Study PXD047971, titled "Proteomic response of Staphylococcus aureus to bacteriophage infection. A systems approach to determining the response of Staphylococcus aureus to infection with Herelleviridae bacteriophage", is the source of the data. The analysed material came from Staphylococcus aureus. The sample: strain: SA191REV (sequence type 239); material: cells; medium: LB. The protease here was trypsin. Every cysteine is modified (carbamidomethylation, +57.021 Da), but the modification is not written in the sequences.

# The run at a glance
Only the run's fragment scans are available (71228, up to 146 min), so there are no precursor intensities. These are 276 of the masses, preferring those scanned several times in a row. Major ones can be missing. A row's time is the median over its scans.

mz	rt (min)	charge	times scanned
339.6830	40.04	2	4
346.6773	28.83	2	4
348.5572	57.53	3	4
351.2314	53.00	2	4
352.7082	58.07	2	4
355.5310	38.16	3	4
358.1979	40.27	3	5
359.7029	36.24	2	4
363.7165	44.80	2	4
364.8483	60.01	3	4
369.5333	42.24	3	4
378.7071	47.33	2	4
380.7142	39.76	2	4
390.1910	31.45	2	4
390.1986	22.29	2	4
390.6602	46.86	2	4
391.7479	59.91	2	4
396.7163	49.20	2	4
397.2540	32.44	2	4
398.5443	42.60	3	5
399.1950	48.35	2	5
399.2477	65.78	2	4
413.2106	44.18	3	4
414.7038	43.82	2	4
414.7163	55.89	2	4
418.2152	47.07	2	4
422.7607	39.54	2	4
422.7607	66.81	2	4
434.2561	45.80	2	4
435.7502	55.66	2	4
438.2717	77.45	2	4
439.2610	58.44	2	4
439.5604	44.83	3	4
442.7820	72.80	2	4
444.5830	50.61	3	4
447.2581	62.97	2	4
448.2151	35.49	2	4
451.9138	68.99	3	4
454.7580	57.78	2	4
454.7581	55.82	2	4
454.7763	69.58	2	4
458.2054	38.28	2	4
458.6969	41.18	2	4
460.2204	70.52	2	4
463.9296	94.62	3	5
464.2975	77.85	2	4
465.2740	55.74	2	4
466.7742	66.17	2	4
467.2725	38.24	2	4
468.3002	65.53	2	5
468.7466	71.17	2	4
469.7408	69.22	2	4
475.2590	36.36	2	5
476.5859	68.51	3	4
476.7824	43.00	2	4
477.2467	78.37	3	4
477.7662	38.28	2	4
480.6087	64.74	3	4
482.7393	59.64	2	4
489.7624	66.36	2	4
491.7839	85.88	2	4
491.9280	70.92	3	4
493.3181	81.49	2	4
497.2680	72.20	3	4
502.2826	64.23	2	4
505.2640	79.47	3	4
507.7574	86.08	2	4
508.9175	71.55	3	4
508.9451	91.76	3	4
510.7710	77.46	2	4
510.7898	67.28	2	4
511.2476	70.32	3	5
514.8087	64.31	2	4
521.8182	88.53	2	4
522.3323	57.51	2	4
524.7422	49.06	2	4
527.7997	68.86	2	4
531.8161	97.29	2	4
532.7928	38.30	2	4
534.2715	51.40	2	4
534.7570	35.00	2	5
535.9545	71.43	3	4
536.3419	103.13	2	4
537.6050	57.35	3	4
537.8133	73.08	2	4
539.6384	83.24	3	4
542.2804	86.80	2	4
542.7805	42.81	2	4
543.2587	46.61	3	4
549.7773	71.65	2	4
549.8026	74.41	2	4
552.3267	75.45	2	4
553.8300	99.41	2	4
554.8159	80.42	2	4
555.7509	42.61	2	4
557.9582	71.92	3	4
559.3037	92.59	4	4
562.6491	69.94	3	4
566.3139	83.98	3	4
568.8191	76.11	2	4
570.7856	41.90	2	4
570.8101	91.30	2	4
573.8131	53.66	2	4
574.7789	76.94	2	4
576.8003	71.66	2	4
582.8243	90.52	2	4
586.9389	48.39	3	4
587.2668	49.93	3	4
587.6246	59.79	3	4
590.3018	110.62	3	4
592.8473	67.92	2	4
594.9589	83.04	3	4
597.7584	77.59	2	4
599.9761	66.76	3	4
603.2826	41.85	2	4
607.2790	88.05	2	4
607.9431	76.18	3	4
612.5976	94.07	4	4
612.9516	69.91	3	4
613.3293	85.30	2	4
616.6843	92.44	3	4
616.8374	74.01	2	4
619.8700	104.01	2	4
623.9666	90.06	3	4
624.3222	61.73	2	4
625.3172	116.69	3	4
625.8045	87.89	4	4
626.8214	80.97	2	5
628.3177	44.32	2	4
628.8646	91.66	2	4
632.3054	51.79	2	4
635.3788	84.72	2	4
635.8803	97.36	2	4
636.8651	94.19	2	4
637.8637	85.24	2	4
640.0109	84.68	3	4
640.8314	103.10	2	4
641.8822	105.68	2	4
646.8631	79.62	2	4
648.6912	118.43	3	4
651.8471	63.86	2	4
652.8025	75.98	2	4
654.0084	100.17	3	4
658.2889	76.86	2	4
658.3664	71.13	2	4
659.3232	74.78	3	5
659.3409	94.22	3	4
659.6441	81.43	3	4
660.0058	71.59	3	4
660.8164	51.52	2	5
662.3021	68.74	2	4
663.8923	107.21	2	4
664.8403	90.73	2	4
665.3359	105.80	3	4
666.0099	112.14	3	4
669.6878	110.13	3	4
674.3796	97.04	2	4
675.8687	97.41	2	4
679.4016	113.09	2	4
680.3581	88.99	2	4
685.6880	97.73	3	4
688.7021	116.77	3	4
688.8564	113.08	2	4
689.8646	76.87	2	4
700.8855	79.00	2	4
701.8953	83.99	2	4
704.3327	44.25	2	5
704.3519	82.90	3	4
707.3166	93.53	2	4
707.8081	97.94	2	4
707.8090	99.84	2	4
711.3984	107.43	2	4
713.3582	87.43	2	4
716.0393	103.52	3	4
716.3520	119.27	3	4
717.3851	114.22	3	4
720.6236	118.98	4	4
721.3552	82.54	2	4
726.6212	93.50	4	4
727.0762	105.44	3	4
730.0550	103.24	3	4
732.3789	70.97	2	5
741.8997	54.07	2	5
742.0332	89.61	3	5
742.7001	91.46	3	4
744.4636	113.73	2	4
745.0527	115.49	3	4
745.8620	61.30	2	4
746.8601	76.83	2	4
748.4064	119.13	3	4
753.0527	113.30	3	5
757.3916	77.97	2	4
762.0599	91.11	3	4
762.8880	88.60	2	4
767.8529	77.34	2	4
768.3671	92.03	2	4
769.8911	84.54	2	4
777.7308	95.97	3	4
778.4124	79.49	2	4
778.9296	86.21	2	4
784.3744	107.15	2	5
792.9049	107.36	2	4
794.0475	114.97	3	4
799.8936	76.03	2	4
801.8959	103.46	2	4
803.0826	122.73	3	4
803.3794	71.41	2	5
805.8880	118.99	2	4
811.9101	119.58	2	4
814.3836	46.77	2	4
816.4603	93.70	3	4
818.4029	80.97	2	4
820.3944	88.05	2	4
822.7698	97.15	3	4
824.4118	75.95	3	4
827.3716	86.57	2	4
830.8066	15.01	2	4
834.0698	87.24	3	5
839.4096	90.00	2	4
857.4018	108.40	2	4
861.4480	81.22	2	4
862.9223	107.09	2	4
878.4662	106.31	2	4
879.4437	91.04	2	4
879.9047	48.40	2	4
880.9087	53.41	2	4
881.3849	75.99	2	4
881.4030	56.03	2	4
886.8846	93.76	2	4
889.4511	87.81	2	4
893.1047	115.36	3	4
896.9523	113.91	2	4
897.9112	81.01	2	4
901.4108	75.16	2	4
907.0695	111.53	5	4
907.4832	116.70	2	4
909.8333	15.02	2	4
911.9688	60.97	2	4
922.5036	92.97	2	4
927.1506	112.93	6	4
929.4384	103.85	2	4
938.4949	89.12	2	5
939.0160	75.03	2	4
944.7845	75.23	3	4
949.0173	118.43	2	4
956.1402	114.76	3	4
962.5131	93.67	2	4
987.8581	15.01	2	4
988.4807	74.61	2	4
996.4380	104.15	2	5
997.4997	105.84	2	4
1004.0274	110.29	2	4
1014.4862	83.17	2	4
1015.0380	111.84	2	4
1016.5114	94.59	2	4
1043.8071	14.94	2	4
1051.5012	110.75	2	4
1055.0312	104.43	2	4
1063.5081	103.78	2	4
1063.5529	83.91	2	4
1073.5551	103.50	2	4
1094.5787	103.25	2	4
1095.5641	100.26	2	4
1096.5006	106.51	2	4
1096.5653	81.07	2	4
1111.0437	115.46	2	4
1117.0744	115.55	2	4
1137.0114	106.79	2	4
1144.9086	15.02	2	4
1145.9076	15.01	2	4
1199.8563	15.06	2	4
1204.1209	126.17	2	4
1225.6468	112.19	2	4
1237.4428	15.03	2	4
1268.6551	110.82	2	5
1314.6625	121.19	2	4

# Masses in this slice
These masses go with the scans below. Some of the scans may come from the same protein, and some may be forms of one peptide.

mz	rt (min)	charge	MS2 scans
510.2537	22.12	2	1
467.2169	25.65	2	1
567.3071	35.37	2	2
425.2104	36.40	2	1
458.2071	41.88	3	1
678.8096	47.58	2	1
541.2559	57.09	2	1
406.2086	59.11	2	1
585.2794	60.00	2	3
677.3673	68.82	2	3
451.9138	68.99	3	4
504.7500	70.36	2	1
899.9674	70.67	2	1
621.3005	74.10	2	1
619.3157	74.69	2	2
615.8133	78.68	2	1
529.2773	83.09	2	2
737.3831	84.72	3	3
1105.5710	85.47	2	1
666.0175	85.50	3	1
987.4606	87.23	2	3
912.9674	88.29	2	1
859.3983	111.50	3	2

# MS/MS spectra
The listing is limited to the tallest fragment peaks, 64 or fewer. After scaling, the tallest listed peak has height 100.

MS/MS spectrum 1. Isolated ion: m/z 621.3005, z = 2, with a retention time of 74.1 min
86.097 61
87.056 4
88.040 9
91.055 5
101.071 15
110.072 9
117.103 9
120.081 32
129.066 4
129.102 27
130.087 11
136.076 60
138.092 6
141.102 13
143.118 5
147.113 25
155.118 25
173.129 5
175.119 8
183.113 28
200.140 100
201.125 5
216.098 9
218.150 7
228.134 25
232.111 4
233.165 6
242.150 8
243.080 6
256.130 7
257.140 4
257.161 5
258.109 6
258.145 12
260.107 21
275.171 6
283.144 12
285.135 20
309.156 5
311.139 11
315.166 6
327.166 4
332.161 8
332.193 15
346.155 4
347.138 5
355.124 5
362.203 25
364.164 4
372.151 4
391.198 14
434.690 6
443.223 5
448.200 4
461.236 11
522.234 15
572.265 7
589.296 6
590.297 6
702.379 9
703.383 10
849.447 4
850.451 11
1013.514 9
Sequence: no reliable match
Several fragments fit a peptide of similar m/z: NLYFLQENAK [z=2] - y1 147.11, y2 218.15, b2 228.13, y3 332.19, b3 391.20, y4 461.24, y5 589.30, y6 702.38, y7 849.45

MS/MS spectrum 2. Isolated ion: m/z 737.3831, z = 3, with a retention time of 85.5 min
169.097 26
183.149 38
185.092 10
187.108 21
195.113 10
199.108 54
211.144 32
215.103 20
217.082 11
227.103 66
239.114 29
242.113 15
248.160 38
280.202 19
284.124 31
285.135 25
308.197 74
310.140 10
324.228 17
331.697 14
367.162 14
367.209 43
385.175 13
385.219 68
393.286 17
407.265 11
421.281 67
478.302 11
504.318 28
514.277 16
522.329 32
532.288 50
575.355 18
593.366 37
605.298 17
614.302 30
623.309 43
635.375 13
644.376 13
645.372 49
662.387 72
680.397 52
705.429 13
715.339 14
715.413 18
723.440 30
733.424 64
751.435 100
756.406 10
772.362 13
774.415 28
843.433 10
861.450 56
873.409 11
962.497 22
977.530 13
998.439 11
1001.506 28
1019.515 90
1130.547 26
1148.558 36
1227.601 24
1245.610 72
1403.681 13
Sequence: VDPPILTASAPEGTSELFHTK
Match probability: 0.99
Interpreted peaks: {"AP internal": 169.10, "PI-CO internal": 183.15, "a2": 187.11, "PP internal": 195.11, "PE-CO internal": 199.11, "PI internal": 211.14, "b2": 215.10, "SE internal": 217.08, "PE internal": 227.10, "HT internal": 239.11, "y2": 248.16, "PEG internal": 284.12, "FH internal": 285.14, "PPI internal": 308.20, "DPP internal": 310.14, "PIL internal": 324.23, "y3-H2O": 367.21, "SAPE internal": 385.18, "y3": 385.22, "PPIL internal": 421.28, "y4-H2O": 514.28, "PPILT internal": 522.33, "y4": 532.29, "PPILTA internal": 593.37, "y11-H2O²⁺": 614.30, "y11²⁺": 623.31, "b6": 635.38, "y5": 645.37, "y6-H2O": 756.41, "y6": 774.42, "y7-H2O": 843.43, "y7": 861.45, "y8": 962.50, "y9-H2O": 1001.51, "y9": 1019.52, "y10-H2O": 1130.55, "y10": 1148.56, "y11-H2O": 1227.60, "y11": 1245.61, "y13": 1403.68}

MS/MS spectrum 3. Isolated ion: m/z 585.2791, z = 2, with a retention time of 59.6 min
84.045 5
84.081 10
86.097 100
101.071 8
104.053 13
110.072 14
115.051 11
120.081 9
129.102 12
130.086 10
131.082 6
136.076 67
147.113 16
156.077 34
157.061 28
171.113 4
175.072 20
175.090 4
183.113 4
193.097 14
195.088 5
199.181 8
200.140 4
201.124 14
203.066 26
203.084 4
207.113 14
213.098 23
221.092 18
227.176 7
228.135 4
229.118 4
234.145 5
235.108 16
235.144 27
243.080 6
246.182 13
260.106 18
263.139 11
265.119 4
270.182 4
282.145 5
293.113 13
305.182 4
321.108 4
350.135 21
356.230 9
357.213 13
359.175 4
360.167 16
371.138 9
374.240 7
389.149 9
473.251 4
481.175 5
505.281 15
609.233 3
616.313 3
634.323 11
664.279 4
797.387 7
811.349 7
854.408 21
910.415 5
Sequence: SDLGYEMQVK
Match probability: 0.99
Interpreted peaks: {"imm E-H2O": 84.05, "imm K-NH3": 84.08, "imm L/I": 86.10, "imm Q": 101.07, "imm M": 104.05, "y1-H2O": 129.10, "y1-NH3": 130.09, "imm Y": 136.08, "y1": 147.11, "LG internal": 171.11, "a2": 175.07, "GY-CO internal": 193.10, "QV-CO internal": 200.14, "DL-CO internal": 201.12, "b2": 203.07, "GY internal": 221.09, "QV internal": 228.14, "DL internal": 229.12, "y2": 246.18, "MQ internal": 260.11, "YE-CO internal": 265.12, "YE internal": 293.11, "GYE internal": 350.14, "y3-H2O": 356.23, "y3-NH3": 357.21, "MQV internal": 359.18, "EMQ-H2O internal": 371.14, "y3": 374.24, "EMQ internal": 389.15, "GYEM internal": 481.18, "y4": 505.28, "y5-H2O": 616.31, "y5": 634.32, "y6": 797.39, "y7": 854.41}

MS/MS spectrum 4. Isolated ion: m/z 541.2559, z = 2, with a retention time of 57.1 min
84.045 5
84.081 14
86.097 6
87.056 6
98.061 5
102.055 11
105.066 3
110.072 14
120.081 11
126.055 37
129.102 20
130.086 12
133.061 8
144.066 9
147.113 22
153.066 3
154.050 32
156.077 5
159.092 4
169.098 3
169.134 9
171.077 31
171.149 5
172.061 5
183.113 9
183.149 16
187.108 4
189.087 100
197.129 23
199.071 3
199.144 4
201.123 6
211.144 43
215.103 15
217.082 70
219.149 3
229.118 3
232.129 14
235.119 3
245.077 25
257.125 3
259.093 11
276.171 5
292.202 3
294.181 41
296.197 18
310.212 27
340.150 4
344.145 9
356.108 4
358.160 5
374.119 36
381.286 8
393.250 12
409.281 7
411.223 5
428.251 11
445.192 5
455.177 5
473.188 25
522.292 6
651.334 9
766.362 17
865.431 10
Sequence: SEVDEEVFK
Match probability: 0.99
Interpreted peaks: {"imm E-H2O": 84.05, "imm K-NH3": 84.08, "imm E": 102.06, "imm F": 120.08, "y1-H2O": 129.10, "y1-NH3": 130.09, "y1": 147.11, "a2": 189.09, "b2-H2O": 199.07, "b2": 217.08, "y2-H2O": 276.17, "y2": 294.18, "EEV-H2O internal": 340.15, "EVD internal": 344.15, "DEE-H2O internal": 356.11, "EEV internal": 358.16, "DEE internal": 374.12, "y3": 393.25, "EVDE internal": 473.19, "y4": 522.29, "y5": 651.33, "y6": 766.36, "y7": 865.43}

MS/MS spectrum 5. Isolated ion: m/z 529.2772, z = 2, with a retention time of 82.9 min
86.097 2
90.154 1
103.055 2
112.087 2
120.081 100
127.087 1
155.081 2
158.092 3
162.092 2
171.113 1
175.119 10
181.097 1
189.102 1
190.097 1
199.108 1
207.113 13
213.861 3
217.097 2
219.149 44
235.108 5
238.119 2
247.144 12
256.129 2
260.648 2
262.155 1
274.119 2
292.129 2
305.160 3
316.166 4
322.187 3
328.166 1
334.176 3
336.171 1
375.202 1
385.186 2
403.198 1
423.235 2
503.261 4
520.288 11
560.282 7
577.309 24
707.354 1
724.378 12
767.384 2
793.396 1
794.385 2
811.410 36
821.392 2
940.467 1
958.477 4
Sequence: VFSFGPTFR
Match probability: 0.99
Interpreted peaks: {"imm R-NH3": 112.09, "imm F": 120.08, "GP-CO internal": 127.09, "GP internal": 155.08, "y1-NH3": 158.09, "PT-CO internal": 171.11, "y1": 175.12, "PT-H2O internal": 181.10, "PT internal": 199.11, "FS-CO internal": 207.11, "FS-H2O internal": 217.10, "a2": 219.15, "FS internal": 235.11, "GPT-H2O internal": 238.12, "b2": 247.14, "GPT internal": 256.13, "y4²⁺": 260.65, "SFG-H2O internal": 274.12, "SFG internal": 292.13, "y2-NH3": 305.16, "b3-H2O": 316.17, "y2": 322.19, "b3": 334.18, "FGPT internal": 403.20, "y3": 423.24, "y4-NH3": 503.26, "y4": 520.29, "y5-NH3": 560.28, "y5": 577.31, "y6-NH3": 707.35, "y6": 724.38, "y7-H2O": 793.40, "y7-NH3": 794.39, "y7": 811.41, "y8-H2O": 940.47, "y8": 958.48}

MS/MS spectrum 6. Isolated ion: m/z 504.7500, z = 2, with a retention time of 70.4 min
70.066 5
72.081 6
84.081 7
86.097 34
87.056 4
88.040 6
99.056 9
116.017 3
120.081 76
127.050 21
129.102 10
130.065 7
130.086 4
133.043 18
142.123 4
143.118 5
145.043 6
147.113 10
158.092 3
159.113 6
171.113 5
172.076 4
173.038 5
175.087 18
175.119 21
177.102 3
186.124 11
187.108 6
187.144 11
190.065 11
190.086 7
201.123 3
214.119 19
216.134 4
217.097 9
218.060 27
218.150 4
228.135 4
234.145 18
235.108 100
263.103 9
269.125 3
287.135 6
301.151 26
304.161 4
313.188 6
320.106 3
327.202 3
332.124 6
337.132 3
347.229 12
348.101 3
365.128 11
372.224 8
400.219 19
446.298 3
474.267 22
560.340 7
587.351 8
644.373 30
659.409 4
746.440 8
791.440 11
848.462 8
Sequence: CGFGLGLER
Match probability: 0.99
Interpreted peaks: {"imm L/I": 86.10, "imm F": 120.08, "a1": 133.04, "GL-CO internal": 143.12, "y1-NH3": 158.09, "GL internal": 171.11, "y1": 175.12, "a2": 190.07, "b2": 218.06, "GLG internal": 228.14, "y2-NH3": 287.14, "y2": 304.16, "a3": 337.13, "b3": 365.13, "y3-NH3": 400.22, "y4": 474.27, "y5": 587.35, "y6": 644.37, "y7": 791.44, "y8": 848.46}

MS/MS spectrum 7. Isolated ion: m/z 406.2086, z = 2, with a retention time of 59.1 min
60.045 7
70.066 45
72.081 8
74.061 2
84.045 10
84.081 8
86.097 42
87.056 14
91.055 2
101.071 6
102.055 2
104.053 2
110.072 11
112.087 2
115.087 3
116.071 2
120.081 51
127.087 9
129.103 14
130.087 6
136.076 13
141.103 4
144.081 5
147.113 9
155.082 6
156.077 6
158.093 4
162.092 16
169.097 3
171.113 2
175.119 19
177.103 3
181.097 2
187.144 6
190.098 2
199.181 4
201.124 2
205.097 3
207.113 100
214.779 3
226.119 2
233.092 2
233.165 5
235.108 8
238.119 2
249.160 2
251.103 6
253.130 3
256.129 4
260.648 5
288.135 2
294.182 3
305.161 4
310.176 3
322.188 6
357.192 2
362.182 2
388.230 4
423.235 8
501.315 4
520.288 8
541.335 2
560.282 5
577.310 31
Against scan 5, this peptide measures about 246.14 Da lighter. The peaks in common include that scan's y1, y2, y3, y4, y4²⁺ and y5.
Sequence: SFGPTFR
Match probability: 0.95
Interpreted peaks: {"a1": 60.05, "imm P": 70.07, "imm T": 74.06, "imm R-NH3": 112.09, "imm F": 120.08, "GP-CO internal": 127.09, "GP internal": 155.08, "y1-NH3": 158.09, "y1": 175.12, "FG-CO internal": 177.10, "FG internal": 205.10, "a2": 207.11, "b2": 235.11, "GPT-H2O internal": 238.12, "GPT internal": 256.13, "y4²⁺": 260.65, "y2-NH3": 305.16, "y2": 322.19, "y3": 423.24, "y4": 520.29, "y5-NH3": 560.28, "y5": 577.31}

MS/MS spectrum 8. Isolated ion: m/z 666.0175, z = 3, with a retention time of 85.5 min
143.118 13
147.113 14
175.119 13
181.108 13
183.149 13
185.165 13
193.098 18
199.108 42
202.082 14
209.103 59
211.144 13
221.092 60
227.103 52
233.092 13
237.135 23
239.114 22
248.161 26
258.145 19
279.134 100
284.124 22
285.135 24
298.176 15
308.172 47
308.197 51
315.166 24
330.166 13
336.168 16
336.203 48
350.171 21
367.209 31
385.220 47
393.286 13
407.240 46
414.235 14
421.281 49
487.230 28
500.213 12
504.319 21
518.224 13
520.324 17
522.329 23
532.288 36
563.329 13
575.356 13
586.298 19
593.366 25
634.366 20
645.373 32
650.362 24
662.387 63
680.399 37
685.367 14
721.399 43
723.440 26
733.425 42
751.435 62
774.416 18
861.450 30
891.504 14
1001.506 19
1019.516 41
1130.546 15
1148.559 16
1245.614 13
Compared with scan 2, this peptide measures about 214.10 Da lighter. The peaks in common include scan 2's y3, y4, y5, y6, y7, y9, y10 and y11. Moved by the same mass: that scan's b6 to 421.28 (b4 here).
Sequence: PPILTASAPEGTSELFHTK
Match probability: 0.99
Interpreted peaks: {"y1": 147.11, "PI-CO internal": 183.15, "PE-CO internal": 199.11, "PI internal": 211.14, "PE internal": 227.10, "HT internal": 239.11, "y2": 248.16, "PEG internal": 284.12, "FH internal": 285.14, "b3": 308.20, "SEL internal": 330.17, "y3-H2O": 367.21, "y3": 385.22, "a4": 393.29, "b4": 421.28, "b5-H2O": 504.32, "b5": 522.33, "y4": 532.29, "b6-H2O": 575.36, "b6": 593.37, "y5": 645.37, "b7-H2O": 662.39, "b7": 680.40, "a8": 723.44, "b8-H2O": 733.43, "b8": 751.44, "y6": 774.42, "y7": 861.45, "y9-H2O": 1001.51, "y9": 1019.52, "y10-H2O": 1130.55, "y10": 1148.56, "y11": 1245.61}

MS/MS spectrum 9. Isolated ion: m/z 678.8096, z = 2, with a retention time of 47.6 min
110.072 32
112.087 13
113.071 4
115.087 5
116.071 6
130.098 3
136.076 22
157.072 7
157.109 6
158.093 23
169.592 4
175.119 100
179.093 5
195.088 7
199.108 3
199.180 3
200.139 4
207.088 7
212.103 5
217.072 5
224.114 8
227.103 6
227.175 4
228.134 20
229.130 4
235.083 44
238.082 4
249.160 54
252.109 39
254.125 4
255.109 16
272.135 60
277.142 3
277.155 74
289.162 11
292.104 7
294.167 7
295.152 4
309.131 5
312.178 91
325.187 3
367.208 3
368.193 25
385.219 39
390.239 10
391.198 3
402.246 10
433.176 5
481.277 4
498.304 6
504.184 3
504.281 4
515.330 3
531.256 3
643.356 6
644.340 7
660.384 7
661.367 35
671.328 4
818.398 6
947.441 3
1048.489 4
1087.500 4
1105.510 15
Sequence: NHGTEFLMDHR
Match probability: 0.99
Interpreted peaks: {"imm H": 110.07, "imm R-NH3": 112.09, "y1-H2O": 157.11, "y1-NH3": 158.09, "y1": 175.12, "HG internal": 195.09, "a2": 224.11, "b2-NH3": 235.08, "b2": 252.11, "b3-NH3": 292.10, "y2-H2O": 294.17, "y2-NH3": 295.15, "b3": 309.13, "y2": 312.18, "y5": 671.33, "y6": 818.40, "y7": 947.44, "y8": 1048.49, "y9-H2O": 1087.50, "y9": 1105.51}

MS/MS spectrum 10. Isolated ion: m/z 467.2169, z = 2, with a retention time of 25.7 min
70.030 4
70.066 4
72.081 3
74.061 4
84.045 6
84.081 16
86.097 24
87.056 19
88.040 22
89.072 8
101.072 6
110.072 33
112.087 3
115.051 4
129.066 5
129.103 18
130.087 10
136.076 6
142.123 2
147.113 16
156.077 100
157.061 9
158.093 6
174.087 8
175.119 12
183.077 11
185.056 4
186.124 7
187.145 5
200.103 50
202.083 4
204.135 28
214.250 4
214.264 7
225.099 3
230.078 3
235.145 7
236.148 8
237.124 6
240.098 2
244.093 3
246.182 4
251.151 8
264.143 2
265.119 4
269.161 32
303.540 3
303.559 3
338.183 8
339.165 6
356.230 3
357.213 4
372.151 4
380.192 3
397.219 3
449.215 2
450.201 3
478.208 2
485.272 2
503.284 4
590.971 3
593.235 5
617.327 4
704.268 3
Sequence: NSDNEQVK
Match probability: 0.90
Interpreted peaks: {"imm V": 72.08, "imm E-H2O": 84.05, "imm K-NH3": 84.08, "a1": 87.06, "imm D": 88.04, "imm Q": 101.07, "y1-H2O": 129.10, "y1-NH3": 130.09, "y1": 147.11, "a2": 174.09, "b2-NH3": 185.06, "b2": 202.08, "y2": 246.18, "y3-H2O": 356.23, "y3-NH3": 357.21, "y4-H2O": 485.27, "y4": 503.28, "y5": 617.33}

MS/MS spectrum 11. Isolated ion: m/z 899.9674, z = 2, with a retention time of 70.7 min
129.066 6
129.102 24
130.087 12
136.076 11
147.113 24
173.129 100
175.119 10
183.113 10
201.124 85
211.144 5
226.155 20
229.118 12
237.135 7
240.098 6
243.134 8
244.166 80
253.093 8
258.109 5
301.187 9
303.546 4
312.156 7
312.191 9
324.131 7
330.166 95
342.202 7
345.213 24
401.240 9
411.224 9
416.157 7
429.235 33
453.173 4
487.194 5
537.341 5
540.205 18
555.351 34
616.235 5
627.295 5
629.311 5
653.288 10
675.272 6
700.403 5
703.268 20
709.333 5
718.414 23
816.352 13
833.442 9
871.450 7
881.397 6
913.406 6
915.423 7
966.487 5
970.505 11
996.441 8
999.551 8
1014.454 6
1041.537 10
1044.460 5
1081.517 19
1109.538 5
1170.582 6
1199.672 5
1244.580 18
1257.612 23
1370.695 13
Sequence: SIEVISEAHDYPITPK
Match probability: 0.99
Interpreted peaks: {"y1-H2O": 129.10, "y1-NH3": 130.09, "imm Y": 136.08, "y1": 147.11, "a2": 173.13, "b2-H2O": 183.11, "b2": 201.12, "PI internal": 211.14, "y2-H2O": 226.16, "EV internal": 229.12, "IE internal": 243.13, "y2": 244.17, "HD internal": 253.09, "b3-H2O": 312.16, "PIT internal": 312.19, "AHD internal": 324.13, "b3": 330.17, "IEV internal": 342.20, "y3": 345.21, "a4": 401.24, "b4-H2O": 411.22, "HDY internal": 416.16, "b4": 429.24, "EAHD internal": 453.17, "AHDY internal": 487.19, "y5-H2O": 537.34, "y5": 555.35, "y11²⁺": 629.31, "y6-H2O": 700.40, "y6": 718.41, "y7": 833.44, "b9": 966.49, "y8": 970.51, "y9": 1041.54, "b10": 1081.52, "y10": 1170.58, "b11": 1244.58, "y11": 1257.61, "y12": 1370.70}

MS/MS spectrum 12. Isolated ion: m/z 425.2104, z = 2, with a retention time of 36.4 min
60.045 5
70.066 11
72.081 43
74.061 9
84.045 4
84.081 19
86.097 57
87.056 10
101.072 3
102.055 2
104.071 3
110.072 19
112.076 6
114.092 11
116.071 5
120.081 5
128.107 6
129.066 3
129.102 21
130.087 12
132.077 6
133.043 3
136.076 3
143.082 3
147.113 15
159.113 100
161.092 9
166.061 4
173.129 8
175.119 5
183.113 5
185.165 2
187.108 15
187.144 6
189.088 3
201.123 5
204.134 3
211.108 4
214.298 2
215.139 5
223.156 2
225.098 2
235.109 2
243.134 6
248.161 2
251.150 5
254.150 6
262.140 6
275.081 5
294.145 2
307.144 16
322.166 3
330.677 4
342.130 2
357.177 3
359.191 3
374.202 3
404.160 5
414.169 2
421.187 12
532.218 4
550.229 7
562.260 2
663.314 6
Sequence: SVLENCK
Match probability: 0.99
Interpreted peaks: {"a1": 60.05, "imm V": 72.08, "imm E-H2O": 84.05, "imm K-NH3": 84.08, "imm L/I": 86.10, "imm N": 87.06, "imm E": 102.06, "y1-H2O": 129.10, "y1-NH3": 130.09, "imm C(cam)": 133.04, "y1": 147.11, "a2": 159.11, "b2": 187.11, "LE-CO internal": 215.14, "LE internal": 243.13, "NC internal": 275.08, "y2": 307.14, "LEN internal": 357.18, "y3-NH3": 404.16, "y3": 421.19, "y4-H2O": 532.22, "y4": 550.23, "y5": 663.31}

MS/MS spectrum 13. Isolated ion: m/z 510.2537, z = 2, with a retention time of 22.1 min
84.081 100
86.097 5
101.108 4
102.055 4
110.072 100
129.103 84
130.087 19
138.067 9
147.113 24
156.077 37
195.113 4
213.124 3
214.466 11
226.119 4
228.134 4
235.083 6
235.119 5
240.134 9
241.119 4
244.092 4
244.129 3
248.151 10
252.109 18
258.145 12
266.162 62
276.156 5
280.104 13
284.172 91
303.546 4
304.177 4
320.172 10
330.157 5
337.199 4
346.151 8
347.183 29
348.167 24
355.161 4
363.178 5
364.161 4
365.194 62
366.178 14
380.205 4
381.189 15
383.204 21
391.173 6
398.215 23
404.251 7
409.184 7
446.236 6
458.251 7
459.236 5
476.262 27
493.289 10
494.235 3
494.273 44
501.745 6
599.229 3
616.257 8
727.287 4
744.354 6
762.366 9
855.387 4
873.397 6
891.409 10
Sequence: KENEDKEK
Match probability: 0.90
Interpreted peaks: {"imm K-NH3": 84.08, "a1": 101.11, "imm E": 102.06, "y1-H2O": 129.10, "y1-NH3": 130.09, "y1": 147.11, "b2-H2O": 240.13, "b2-NH3": 241.12, "b2": 258.15, "y2": 276.16, "b3-NH3": 355.16, "y3": 404.25, "precursor-NH3²⁺": 501.75, "b5-NH3": 599.23, "b5": 616.26, "b6": 744.35, "y6": 762.37, "b7-H2O": 855.39, "b7": 873.40, "y7": 891.41}

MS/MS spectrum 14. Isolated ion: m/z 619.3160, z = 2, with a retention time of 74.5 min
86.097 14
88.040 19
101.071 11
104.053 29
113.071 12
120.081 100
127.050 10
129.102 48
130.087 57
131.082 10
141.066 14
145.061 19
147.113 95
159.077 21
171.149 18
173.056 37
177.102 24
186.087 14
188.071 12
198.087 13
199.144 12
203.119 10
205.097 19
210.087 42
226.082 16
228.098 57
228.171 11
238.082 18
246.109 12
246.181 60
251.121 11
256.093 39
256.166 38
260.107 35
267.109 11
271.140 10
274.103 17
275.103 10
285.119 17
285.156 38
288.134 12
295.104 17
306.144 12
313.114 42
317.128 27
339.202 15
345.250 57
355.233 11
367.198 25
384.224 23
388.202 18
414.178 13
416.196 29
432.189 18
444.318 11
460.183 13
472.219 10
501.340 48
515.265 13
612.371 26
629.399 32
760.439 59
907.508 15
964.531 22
Sequence: DGTGFMQGVVVK
Match probability: 0.99
Interpreted peaks: {"a1": 88.04, "imm Q": 101.07, "imm M": 104.05, "imm F": 120.08, "y1-H2O": 129.10, "y1-NH3": 130.09, "GT-CO internal": 131.08, "GT-H2O internal": 141.07, "a2": 145.06, "y1": 147.11, "GT internal": 159.08, "VV-CO internal": 171.15, "b2": 173.06, "GF-CO internal": 177.10, "QG internal": 186.09, "VV internal": 199.14, "GF internal": 205.10, "y2-H2O": 228.17, "a3": 246.11, "y2": 246.18, "b3-H2O": 256.09, "GVV internal": 256.17, "MQ internal": 260.11, "b3": 274.10, "QGV internal": 285.16, "TGF-H2O internal": 288.13, "TGF internal": 306.14, "b4-H2O": 313.11, "MQG internal": 317.13, "y3": 345.25, "GVVV internal": 355.23, "QGVV internal": 384.22, "MQGV internal": 416.20, "y4": 444.32, "b5-H2O": 460.18, "y5": 501.34, "y6-NH3": 612.37, "y6": 629.40, "y7": 760.44, "y8": 907.51, "y9": 964.53}

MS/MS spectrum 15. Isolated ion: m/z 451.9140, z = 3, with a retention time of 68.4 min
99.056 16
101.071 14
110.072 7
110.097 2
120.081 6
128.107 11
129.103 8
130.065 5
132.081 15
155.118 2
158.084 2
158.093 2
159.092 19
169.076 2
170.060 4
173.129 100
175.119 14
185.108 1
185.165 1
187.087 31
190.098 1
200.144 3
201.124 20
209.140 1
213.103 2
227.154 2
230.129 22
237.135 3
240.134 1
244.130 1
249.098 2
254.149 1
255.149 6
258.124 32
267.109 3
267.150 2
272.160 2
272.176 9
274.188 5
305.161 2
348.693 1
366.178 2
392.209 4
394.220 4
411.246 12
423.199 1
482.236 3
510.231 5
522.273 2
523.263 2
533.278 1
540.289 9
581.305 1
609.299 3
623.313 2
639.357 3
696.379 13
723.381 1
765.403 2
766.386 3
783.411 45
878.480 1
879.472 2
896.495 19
Sequence: TVAWISGVEHVR
Match probability: 0.99
Interpreted peaks: {"imm H": 110.07, "y1-NH3": 158.09, "imm W": 159.09, "a2": 173.13, "y1": 175.12, "b2": 201.12, "HV-CO internal": 209.14, "AW-CO internal": 230.13, "HV internal": 237.14, "SGV internal": 244.13, "EH-H2O internal": 249.10, "b3-H2O": 254.15, "AW internal": 258.12, "EH internal": 267.11, "b3": 272.16, "y2": 274.19, "y6²⁺": 348.69, "VEH internal": 366.18, "y7²⁺": 392.21, "y3-NH3": 394.22, "y3": 411.25, "GVEH internal": 423.20, "y4-H2O": 522.27, "y4-NH3": 523.26, "y9-NH3²⁺": 533.28, "y4": 540.29, "b11-H2O²⁺": 581.31, "y5": 639.36, "y6": 696.38, "y7-H2O": 765.40, "y7-NH3": 766.39, "y7": 783.41, "y8-H2O": 878.48, "y8-NH3": 879.47, "y8": 896.50}

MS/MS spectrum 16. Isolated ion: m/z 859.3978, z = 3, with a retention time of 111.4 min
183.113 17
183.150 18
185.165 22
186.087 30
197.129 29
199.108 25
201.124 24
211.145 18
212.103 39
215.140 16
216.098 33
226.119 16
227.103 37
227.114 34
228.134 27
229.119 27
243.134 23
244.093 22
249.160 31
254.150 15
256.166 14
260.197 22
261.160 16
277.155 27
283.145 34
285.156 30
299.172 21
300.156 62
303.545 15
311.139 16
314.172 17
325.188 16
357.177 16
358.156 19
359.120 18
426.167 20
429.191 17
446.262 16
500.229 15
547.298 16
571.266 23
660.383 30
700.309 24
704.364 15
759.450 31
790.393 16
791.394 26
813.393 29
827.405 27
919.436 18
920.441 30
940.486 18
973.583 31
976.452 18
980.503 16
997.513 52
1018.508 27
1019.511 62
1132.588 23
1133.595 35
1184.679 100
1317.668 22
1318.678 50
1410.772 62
Sequence: YFDQDAFLSQSGQLYLEAAAMAH
Match probability: 0.90
Interpreted peaks: {"y2": 227.11, "a2": 283.15, "b2": 311.14, "y3": 358.16, "b3": 426.17, "y4": 429.19, "y5": 500.23, "y6": 571.27, "y7": 700.31, "y8": 813.39, "y9": 976.45}

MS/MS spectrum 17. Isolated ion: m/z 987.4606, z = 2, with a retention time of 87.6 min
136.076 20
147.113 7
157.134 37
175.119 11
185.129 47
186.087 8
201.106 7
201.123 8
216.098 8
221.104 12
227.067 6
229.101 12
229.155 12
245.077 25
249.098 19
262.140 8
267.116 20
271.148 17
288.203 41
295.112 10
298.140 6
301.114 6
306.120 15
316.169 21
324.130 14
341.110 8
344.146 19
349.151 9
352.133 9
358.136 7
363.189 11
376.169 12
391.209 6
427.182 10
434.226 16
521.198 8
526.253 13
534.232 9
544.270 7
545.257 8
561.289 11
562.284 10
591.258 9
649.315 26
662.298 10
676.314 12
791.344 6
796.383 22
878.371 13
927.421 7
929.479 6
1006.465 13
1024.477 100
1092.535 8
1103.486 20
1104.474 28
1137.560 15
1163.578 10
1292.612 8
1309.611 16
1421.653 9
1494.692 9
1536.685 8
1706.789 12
Sequence: EHGLDEEAYSYYLDLR picked at isotope +1
Match probability: 0.90
Interpreted peaks: {"imm Y": 136.08, "y1": 175.12, "b2-H2O": 249.10, "y2": 288.20, "b3-H2O": 306.12, "b3": 324.13, "b5-H2O": 534.23, "y7": 929.48, "y8": 1092.54, "y9": 1163.58, "y10": 1292.61, "y11": 1421.65, "y12": 1536.69, "y14": 1706.79}

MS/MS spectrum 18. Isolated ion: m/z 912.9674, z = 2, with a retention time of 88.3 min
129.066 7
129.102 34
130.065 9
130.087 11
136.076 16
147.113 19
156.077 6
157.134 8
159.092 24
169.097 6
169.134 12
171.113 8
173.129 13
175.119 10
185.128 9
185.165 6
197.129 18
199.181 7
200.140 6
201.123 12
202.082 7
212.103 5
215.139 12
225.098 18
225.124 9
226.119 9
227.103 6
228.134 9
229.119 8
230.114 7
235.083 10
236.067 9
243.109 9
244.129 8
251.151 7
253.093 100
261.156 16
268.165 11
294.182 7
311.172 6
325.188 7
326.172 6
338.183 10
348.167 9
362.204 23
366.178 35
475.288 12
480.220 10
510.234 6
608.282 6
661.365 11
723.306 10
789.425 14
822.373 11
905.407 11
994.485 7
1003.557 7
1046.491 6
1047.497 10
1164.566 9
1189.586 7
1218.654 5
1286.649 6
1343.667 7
Sequence: DHLNQDVTIGAWLTNK
Match probability: 0.99
Interpreted peaks: {"GA internal": 129.07, "y1-H2O": 129.10, "y1-NH3": 130.09, "y1": 147.11, "imm W": 159.09, "IG internal": 171.11, "VT-CO internal": 173.13, "TI-H2O internal": 197.13, "LN-CO internal": 200.14, "VT internal": 201.12, "TI internal": 215.14, "a2": 225.10, "LN internal": 228.13, "b2-H2O": 235.08, "NQ internal": 243.11, "y2-NH3": 244.13, "HL internal": 251.15, "b2": 253.09, "y2": 261.16, "a3": 338.18, "b3-H2O": 348.17, "y3": 362.20, "b3": 366.18, "y4": 475.29, "b4": 480.22, "b5": 608.28, "y5": 661.37, "b6": 723.31, "y7": 789.43, "b7": 822.37, "b8-H2O": 905.41, "y9": 1003.56, "b11": 1164.57}

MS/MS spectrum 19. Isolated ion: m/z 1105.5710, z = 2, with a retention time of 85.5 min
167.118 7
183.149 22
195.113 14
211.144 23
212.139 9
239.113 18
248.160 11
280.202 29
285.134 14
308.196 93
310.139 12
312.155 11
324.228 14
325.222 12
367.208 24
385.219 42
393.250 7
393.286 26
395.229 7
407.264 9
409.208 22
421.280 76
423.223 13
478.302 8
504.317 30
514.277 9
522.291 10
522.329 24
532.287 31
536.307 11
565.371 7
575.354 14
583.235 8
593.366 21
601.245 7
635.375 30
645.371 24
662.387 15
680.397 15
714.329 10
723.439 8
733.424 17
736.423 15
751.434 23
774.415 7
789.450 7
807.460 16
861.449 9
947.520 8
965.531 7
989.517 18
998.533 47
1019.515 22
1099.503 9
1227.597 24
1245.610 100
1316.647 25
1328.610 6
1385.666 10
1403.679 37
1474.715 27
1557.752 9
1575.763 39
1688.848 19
Same neutral mass as scan 2, in a different charge state and at about the same time. The peaks in common include scan 2's y3, y4, y5, y6, y7, y9, y11 and y13.
Sequence: VDPPILTASAPEGTSELFHTK
Match probability: 0.99
Interpreted peaks: {"PP-CO internal": 167.12, "PI-CO internal": 183.15, "PP internal": 195.11, "PI internal": 211.14, "HT internal": 239.11, "y2": 248.16, "FH internal": 285.13, "PPI internal": 308.20, "DPP internal": 310.14, "b3": 312.16, "PIL internal": 324.23, "y3-H2O": 367.21, "y3": 385.22, "b4": 409.21, "PPIL internal": 421.28, "DPPI internal": 423.22, "y4-H2O": 514.28, "b5": 522.29, "PPILT internal": 522.33, "y4": 532.29, "PPILTA internal": 593.37, "PEGTSE internal": 601.25, "b6": 635.38, "y5": 645.37, "b7": 736.42, "y6": 774.42, "b8-H2O": 789.45, "b8": 807.46, "y7": 861.45, "b10-H2O": 947.52, "b10": 965.53, "y19-H2O²⁺": 989.52, "y9": 1019.52, "y11-H2O": 1227.60, "y11": 1245.61, "y12": 1316.65, "y13-H2O": 1385.67, "y13": 1403.68, "y14": 1474.72, "y15-H2O": 1557.75, "y15": 1575.76, "y16": 1688.85}

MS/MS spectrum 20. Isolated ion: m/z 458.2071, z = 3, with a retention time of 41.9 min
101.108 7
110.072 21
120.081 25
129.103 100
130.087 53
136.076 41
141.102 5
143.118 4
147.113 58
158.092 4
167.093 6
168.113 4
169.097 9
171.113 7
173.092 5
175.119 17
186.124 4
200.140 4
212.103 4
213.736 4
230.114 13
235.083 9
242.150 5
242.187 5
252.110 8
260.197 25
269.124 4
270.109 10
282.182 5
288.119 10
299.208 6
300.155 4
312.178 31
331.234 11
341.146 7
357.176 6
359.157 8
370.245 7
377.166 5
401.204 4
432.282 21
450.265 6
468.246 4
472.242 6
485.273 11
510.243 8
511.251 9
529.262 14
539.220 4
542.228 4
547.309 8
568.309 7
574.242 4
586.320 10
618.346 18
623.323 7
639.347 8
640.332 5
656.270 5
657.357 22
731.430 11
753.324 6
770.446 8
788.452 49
Compared with scan 9, the neutral mass is about 15.99 Da heavier. The peaks in common include scan 9's b2, y1 and y2.
Sequence: NHGTEFLM(+15.99)DHR
Match probability: 0.99
Interpreted peaks: {"imm H": 110.07, "imm F": 120.08, "y1-NH3": 158.09, "y1": 175.12, "b2-NH3": 235.08, "b2": 252.11, "y2": 312.18, "y4-CH4SO": 510.24, "b5": 539.22, "y4": 574.24, "y5-CH4SO": 623.32}
Apparently also in the isolation window: KGLADTALK [z=2] - y1 147.11, b2 186.12, y2 260.20, b3 299.21, y3 331.23, b4 370.25, y4 432.28, b5 485.27, y5 547.31, b6 586.32, y6 618.35, b7 657.36, y7 731.43, b8 770.45, y8 788.45

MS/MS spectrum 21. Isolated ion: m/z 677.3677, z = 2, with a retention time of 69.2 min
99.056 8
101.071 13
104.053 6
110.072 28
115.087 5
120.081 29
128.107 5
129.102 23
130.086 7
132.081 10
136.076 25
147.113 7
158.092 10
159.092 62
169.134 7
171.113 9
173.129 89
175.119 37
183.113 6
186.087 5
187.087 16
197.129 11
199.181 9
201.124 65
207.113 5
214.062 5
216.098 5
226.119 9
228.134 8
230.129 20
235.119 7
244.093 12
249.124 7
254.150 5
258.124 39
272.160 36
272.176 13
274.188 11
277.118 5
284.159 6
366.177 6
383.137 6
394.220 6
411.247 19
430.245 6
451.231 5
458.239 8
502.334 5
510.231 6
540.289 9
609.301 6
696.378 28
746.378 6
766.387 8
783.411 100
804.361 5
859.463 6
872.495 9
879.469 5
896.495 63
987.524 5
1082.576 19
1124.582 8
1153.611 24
The same neutral mass as scan 15, in a different charge state. Shared peaks include scan 15's b3, y1, y2, y3, y4, y6, y7 and y8.
Sequence: TVAWISGVEHVR
Match probability: 0.99
Interpreted peaks: {"imm H": 110.07, "y1-NH3": 158.09, "imm W": 159.09, "VA internal": 171.11, "a2": 173.13, "y1": 175.12, "b2-H2O": 183.11, "b2": 201.12, "AW-CO internal": 230.13, "b3-H2O": 254.15, "AW internal": 258.12, "b3": 272.16, "y2": 274.19, "VEH internal": 366.18, "y3-NH3": 394.22, "y3": 411.25, "a4": 430.25, "b4": 458.24, "y4": 540.29, "y6": 696.38, "y7-NH3": 766.39, "y7": 783.41, "y8-NH3": 879.47, "y8": 896.50, "y9": 1082.58, "y10": 1153.61}

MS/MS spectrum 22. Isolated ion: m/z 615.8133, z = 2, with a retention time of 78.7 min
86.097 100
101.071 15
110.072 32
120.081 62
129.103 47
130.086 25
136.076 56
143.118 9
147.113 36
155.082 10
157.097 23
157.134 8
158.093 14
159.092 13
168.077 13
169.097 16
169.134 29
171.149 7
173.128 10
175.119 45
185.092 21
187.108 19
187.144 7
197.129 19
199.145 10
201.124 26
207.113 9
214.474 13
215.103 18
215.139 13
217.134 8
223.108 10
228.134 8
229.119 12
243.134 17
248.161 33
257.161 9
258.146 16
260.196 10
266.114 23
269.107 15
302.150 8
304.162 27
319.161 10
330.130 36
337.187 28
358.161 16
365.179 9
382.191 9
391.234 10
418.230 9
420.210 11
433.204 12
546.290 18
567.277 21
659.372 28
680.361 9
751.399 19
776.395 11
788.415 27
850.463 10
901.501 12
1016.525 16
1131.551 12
Sequence: VDDLELLEQ(+0.98)R
Match probability: 0.99
Interpreted peaks: {"imm L/I": 86.10, "y1-NH3": 158.09, "y1": 175.12, "a2": 187.11, "b2": 215.10, "y2": 304.16, "b3": 330.13, "DLE internal": 358.16, "y3": 433.20, "y4": 546.29, "y5": 659.37, "y6": 788.42, "y7": 901.50, "y8": 1016.53, "y9": 1131.55}

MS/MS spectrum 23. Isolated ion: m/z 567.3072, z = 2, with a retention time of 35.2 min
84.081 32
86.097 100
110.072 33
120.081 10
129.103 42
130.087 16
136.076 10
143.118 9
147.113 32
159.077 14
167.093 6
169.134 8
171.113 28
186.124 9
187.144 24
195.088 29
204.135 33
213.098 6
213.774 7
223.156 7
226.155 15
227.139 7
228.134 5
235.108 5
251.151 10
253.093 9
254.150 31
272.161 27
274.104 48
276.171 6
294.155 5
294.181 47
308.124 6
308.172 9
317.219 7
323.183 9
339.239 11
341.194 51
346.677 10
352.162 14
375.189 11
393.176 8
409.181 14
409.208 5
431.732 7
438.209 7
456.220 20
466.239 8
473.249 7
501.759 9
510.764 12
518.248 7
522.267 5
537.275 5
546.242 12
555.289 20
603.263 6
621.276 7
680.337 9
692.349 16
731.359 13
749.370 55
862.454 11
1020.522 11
Sequence: KIAEHFNFK
Match probability: 0.50
Other candidates: IKAEHFNFK 0.05
Interpreted peaks, taking the likeliest candidate: {"imm K-NH3": 84.08, "imm L/I": 86.10, "imm H": 110.07, "imm F": 120.08, "y1-H2O": 129.10, "y1-NH3": 130.09, "y1": 147.11, "y2-H2O": 276.17, "y2": 294.18, "y5²⁺": 346.68, "y7-NH3²⁺": 438.21, "HFNF internal": 546.24, "y4": 555.29, "y5": 692.35}

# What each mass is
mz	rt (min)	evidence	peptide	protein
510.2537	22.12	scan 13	KENEDKEK	Uncharacterized protein (X5E0H3)
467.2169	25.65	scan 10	NSDNEQVK	Uncharacterized protein (X5E0H3)
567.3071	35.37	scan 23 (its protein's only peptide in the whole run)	KIAEHFNFK (only a guess)	Transposase (A0AAW4YB32), if the peptide is right (rests on one peptide)
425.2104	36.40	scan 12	SVLENCK	asnS
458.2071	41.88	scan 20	NHGTEFLM(+15.99)DHR	asnS
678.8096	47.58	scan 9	NHGTEFLMDHR	asnS
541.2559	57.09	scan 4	SEVDEEVFK	asnS
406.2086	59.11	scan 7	SFGPTFR	asnS
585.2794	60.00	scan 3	SDLGYEMQVK	asnS
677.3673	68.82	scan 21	TVAWISGVEHVR	asnS
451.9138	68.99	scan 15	TVAWISGVEHVR	asnS
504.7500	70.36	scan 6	CGFGLGLER	asnS
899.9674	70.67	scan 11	SIEVISEAHDYPITPK	asnS
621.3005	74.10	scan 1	not assigned	-
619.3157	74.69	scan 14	DGTGFMQGVVVK	asnS
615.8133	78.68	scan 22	VDDLELLEQ(+0.98)R	asnS
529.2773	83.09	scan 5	VFSFGPTFR	asnS
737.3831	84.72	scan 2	VDPPILTASAPEGTSELFHTK	asnS
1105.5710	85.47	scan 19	VDPPILTASAPEGTSELFHTK	asnS
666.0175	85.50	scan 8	PPILTASAPEGTSELFHTK	asnS
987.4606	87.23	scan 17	EHGLDEEAYSYYLDLR picked at isotope +1	asnS
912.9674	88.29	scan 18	DHLNQDVTIGAWLTNK	asnS
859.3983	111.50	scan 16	YFDQDAFLSQSGQLYLEAAAMAH	asnS

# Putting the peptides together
- Scans 2, 3, 4, 5, 6, 7, 8, 9, 11, 12, 14, 15, 16, 17, 18, 19, 20, 21 and 22: 16 peptides of Asparagine--tRNA ligase (asnS, P67571). These scans cover residues 10-25, 38-58, 81-117, 152-195, 198-206, 248-254, 361-370, 373-388 and 396-416 of its 430 residues.
- Scans 10 and 13: 2 peptides of Uncharacterized protein (ACR79_01410, X5E0H3). These scans cover residues 16-23 and 41-48 of its 48 residues.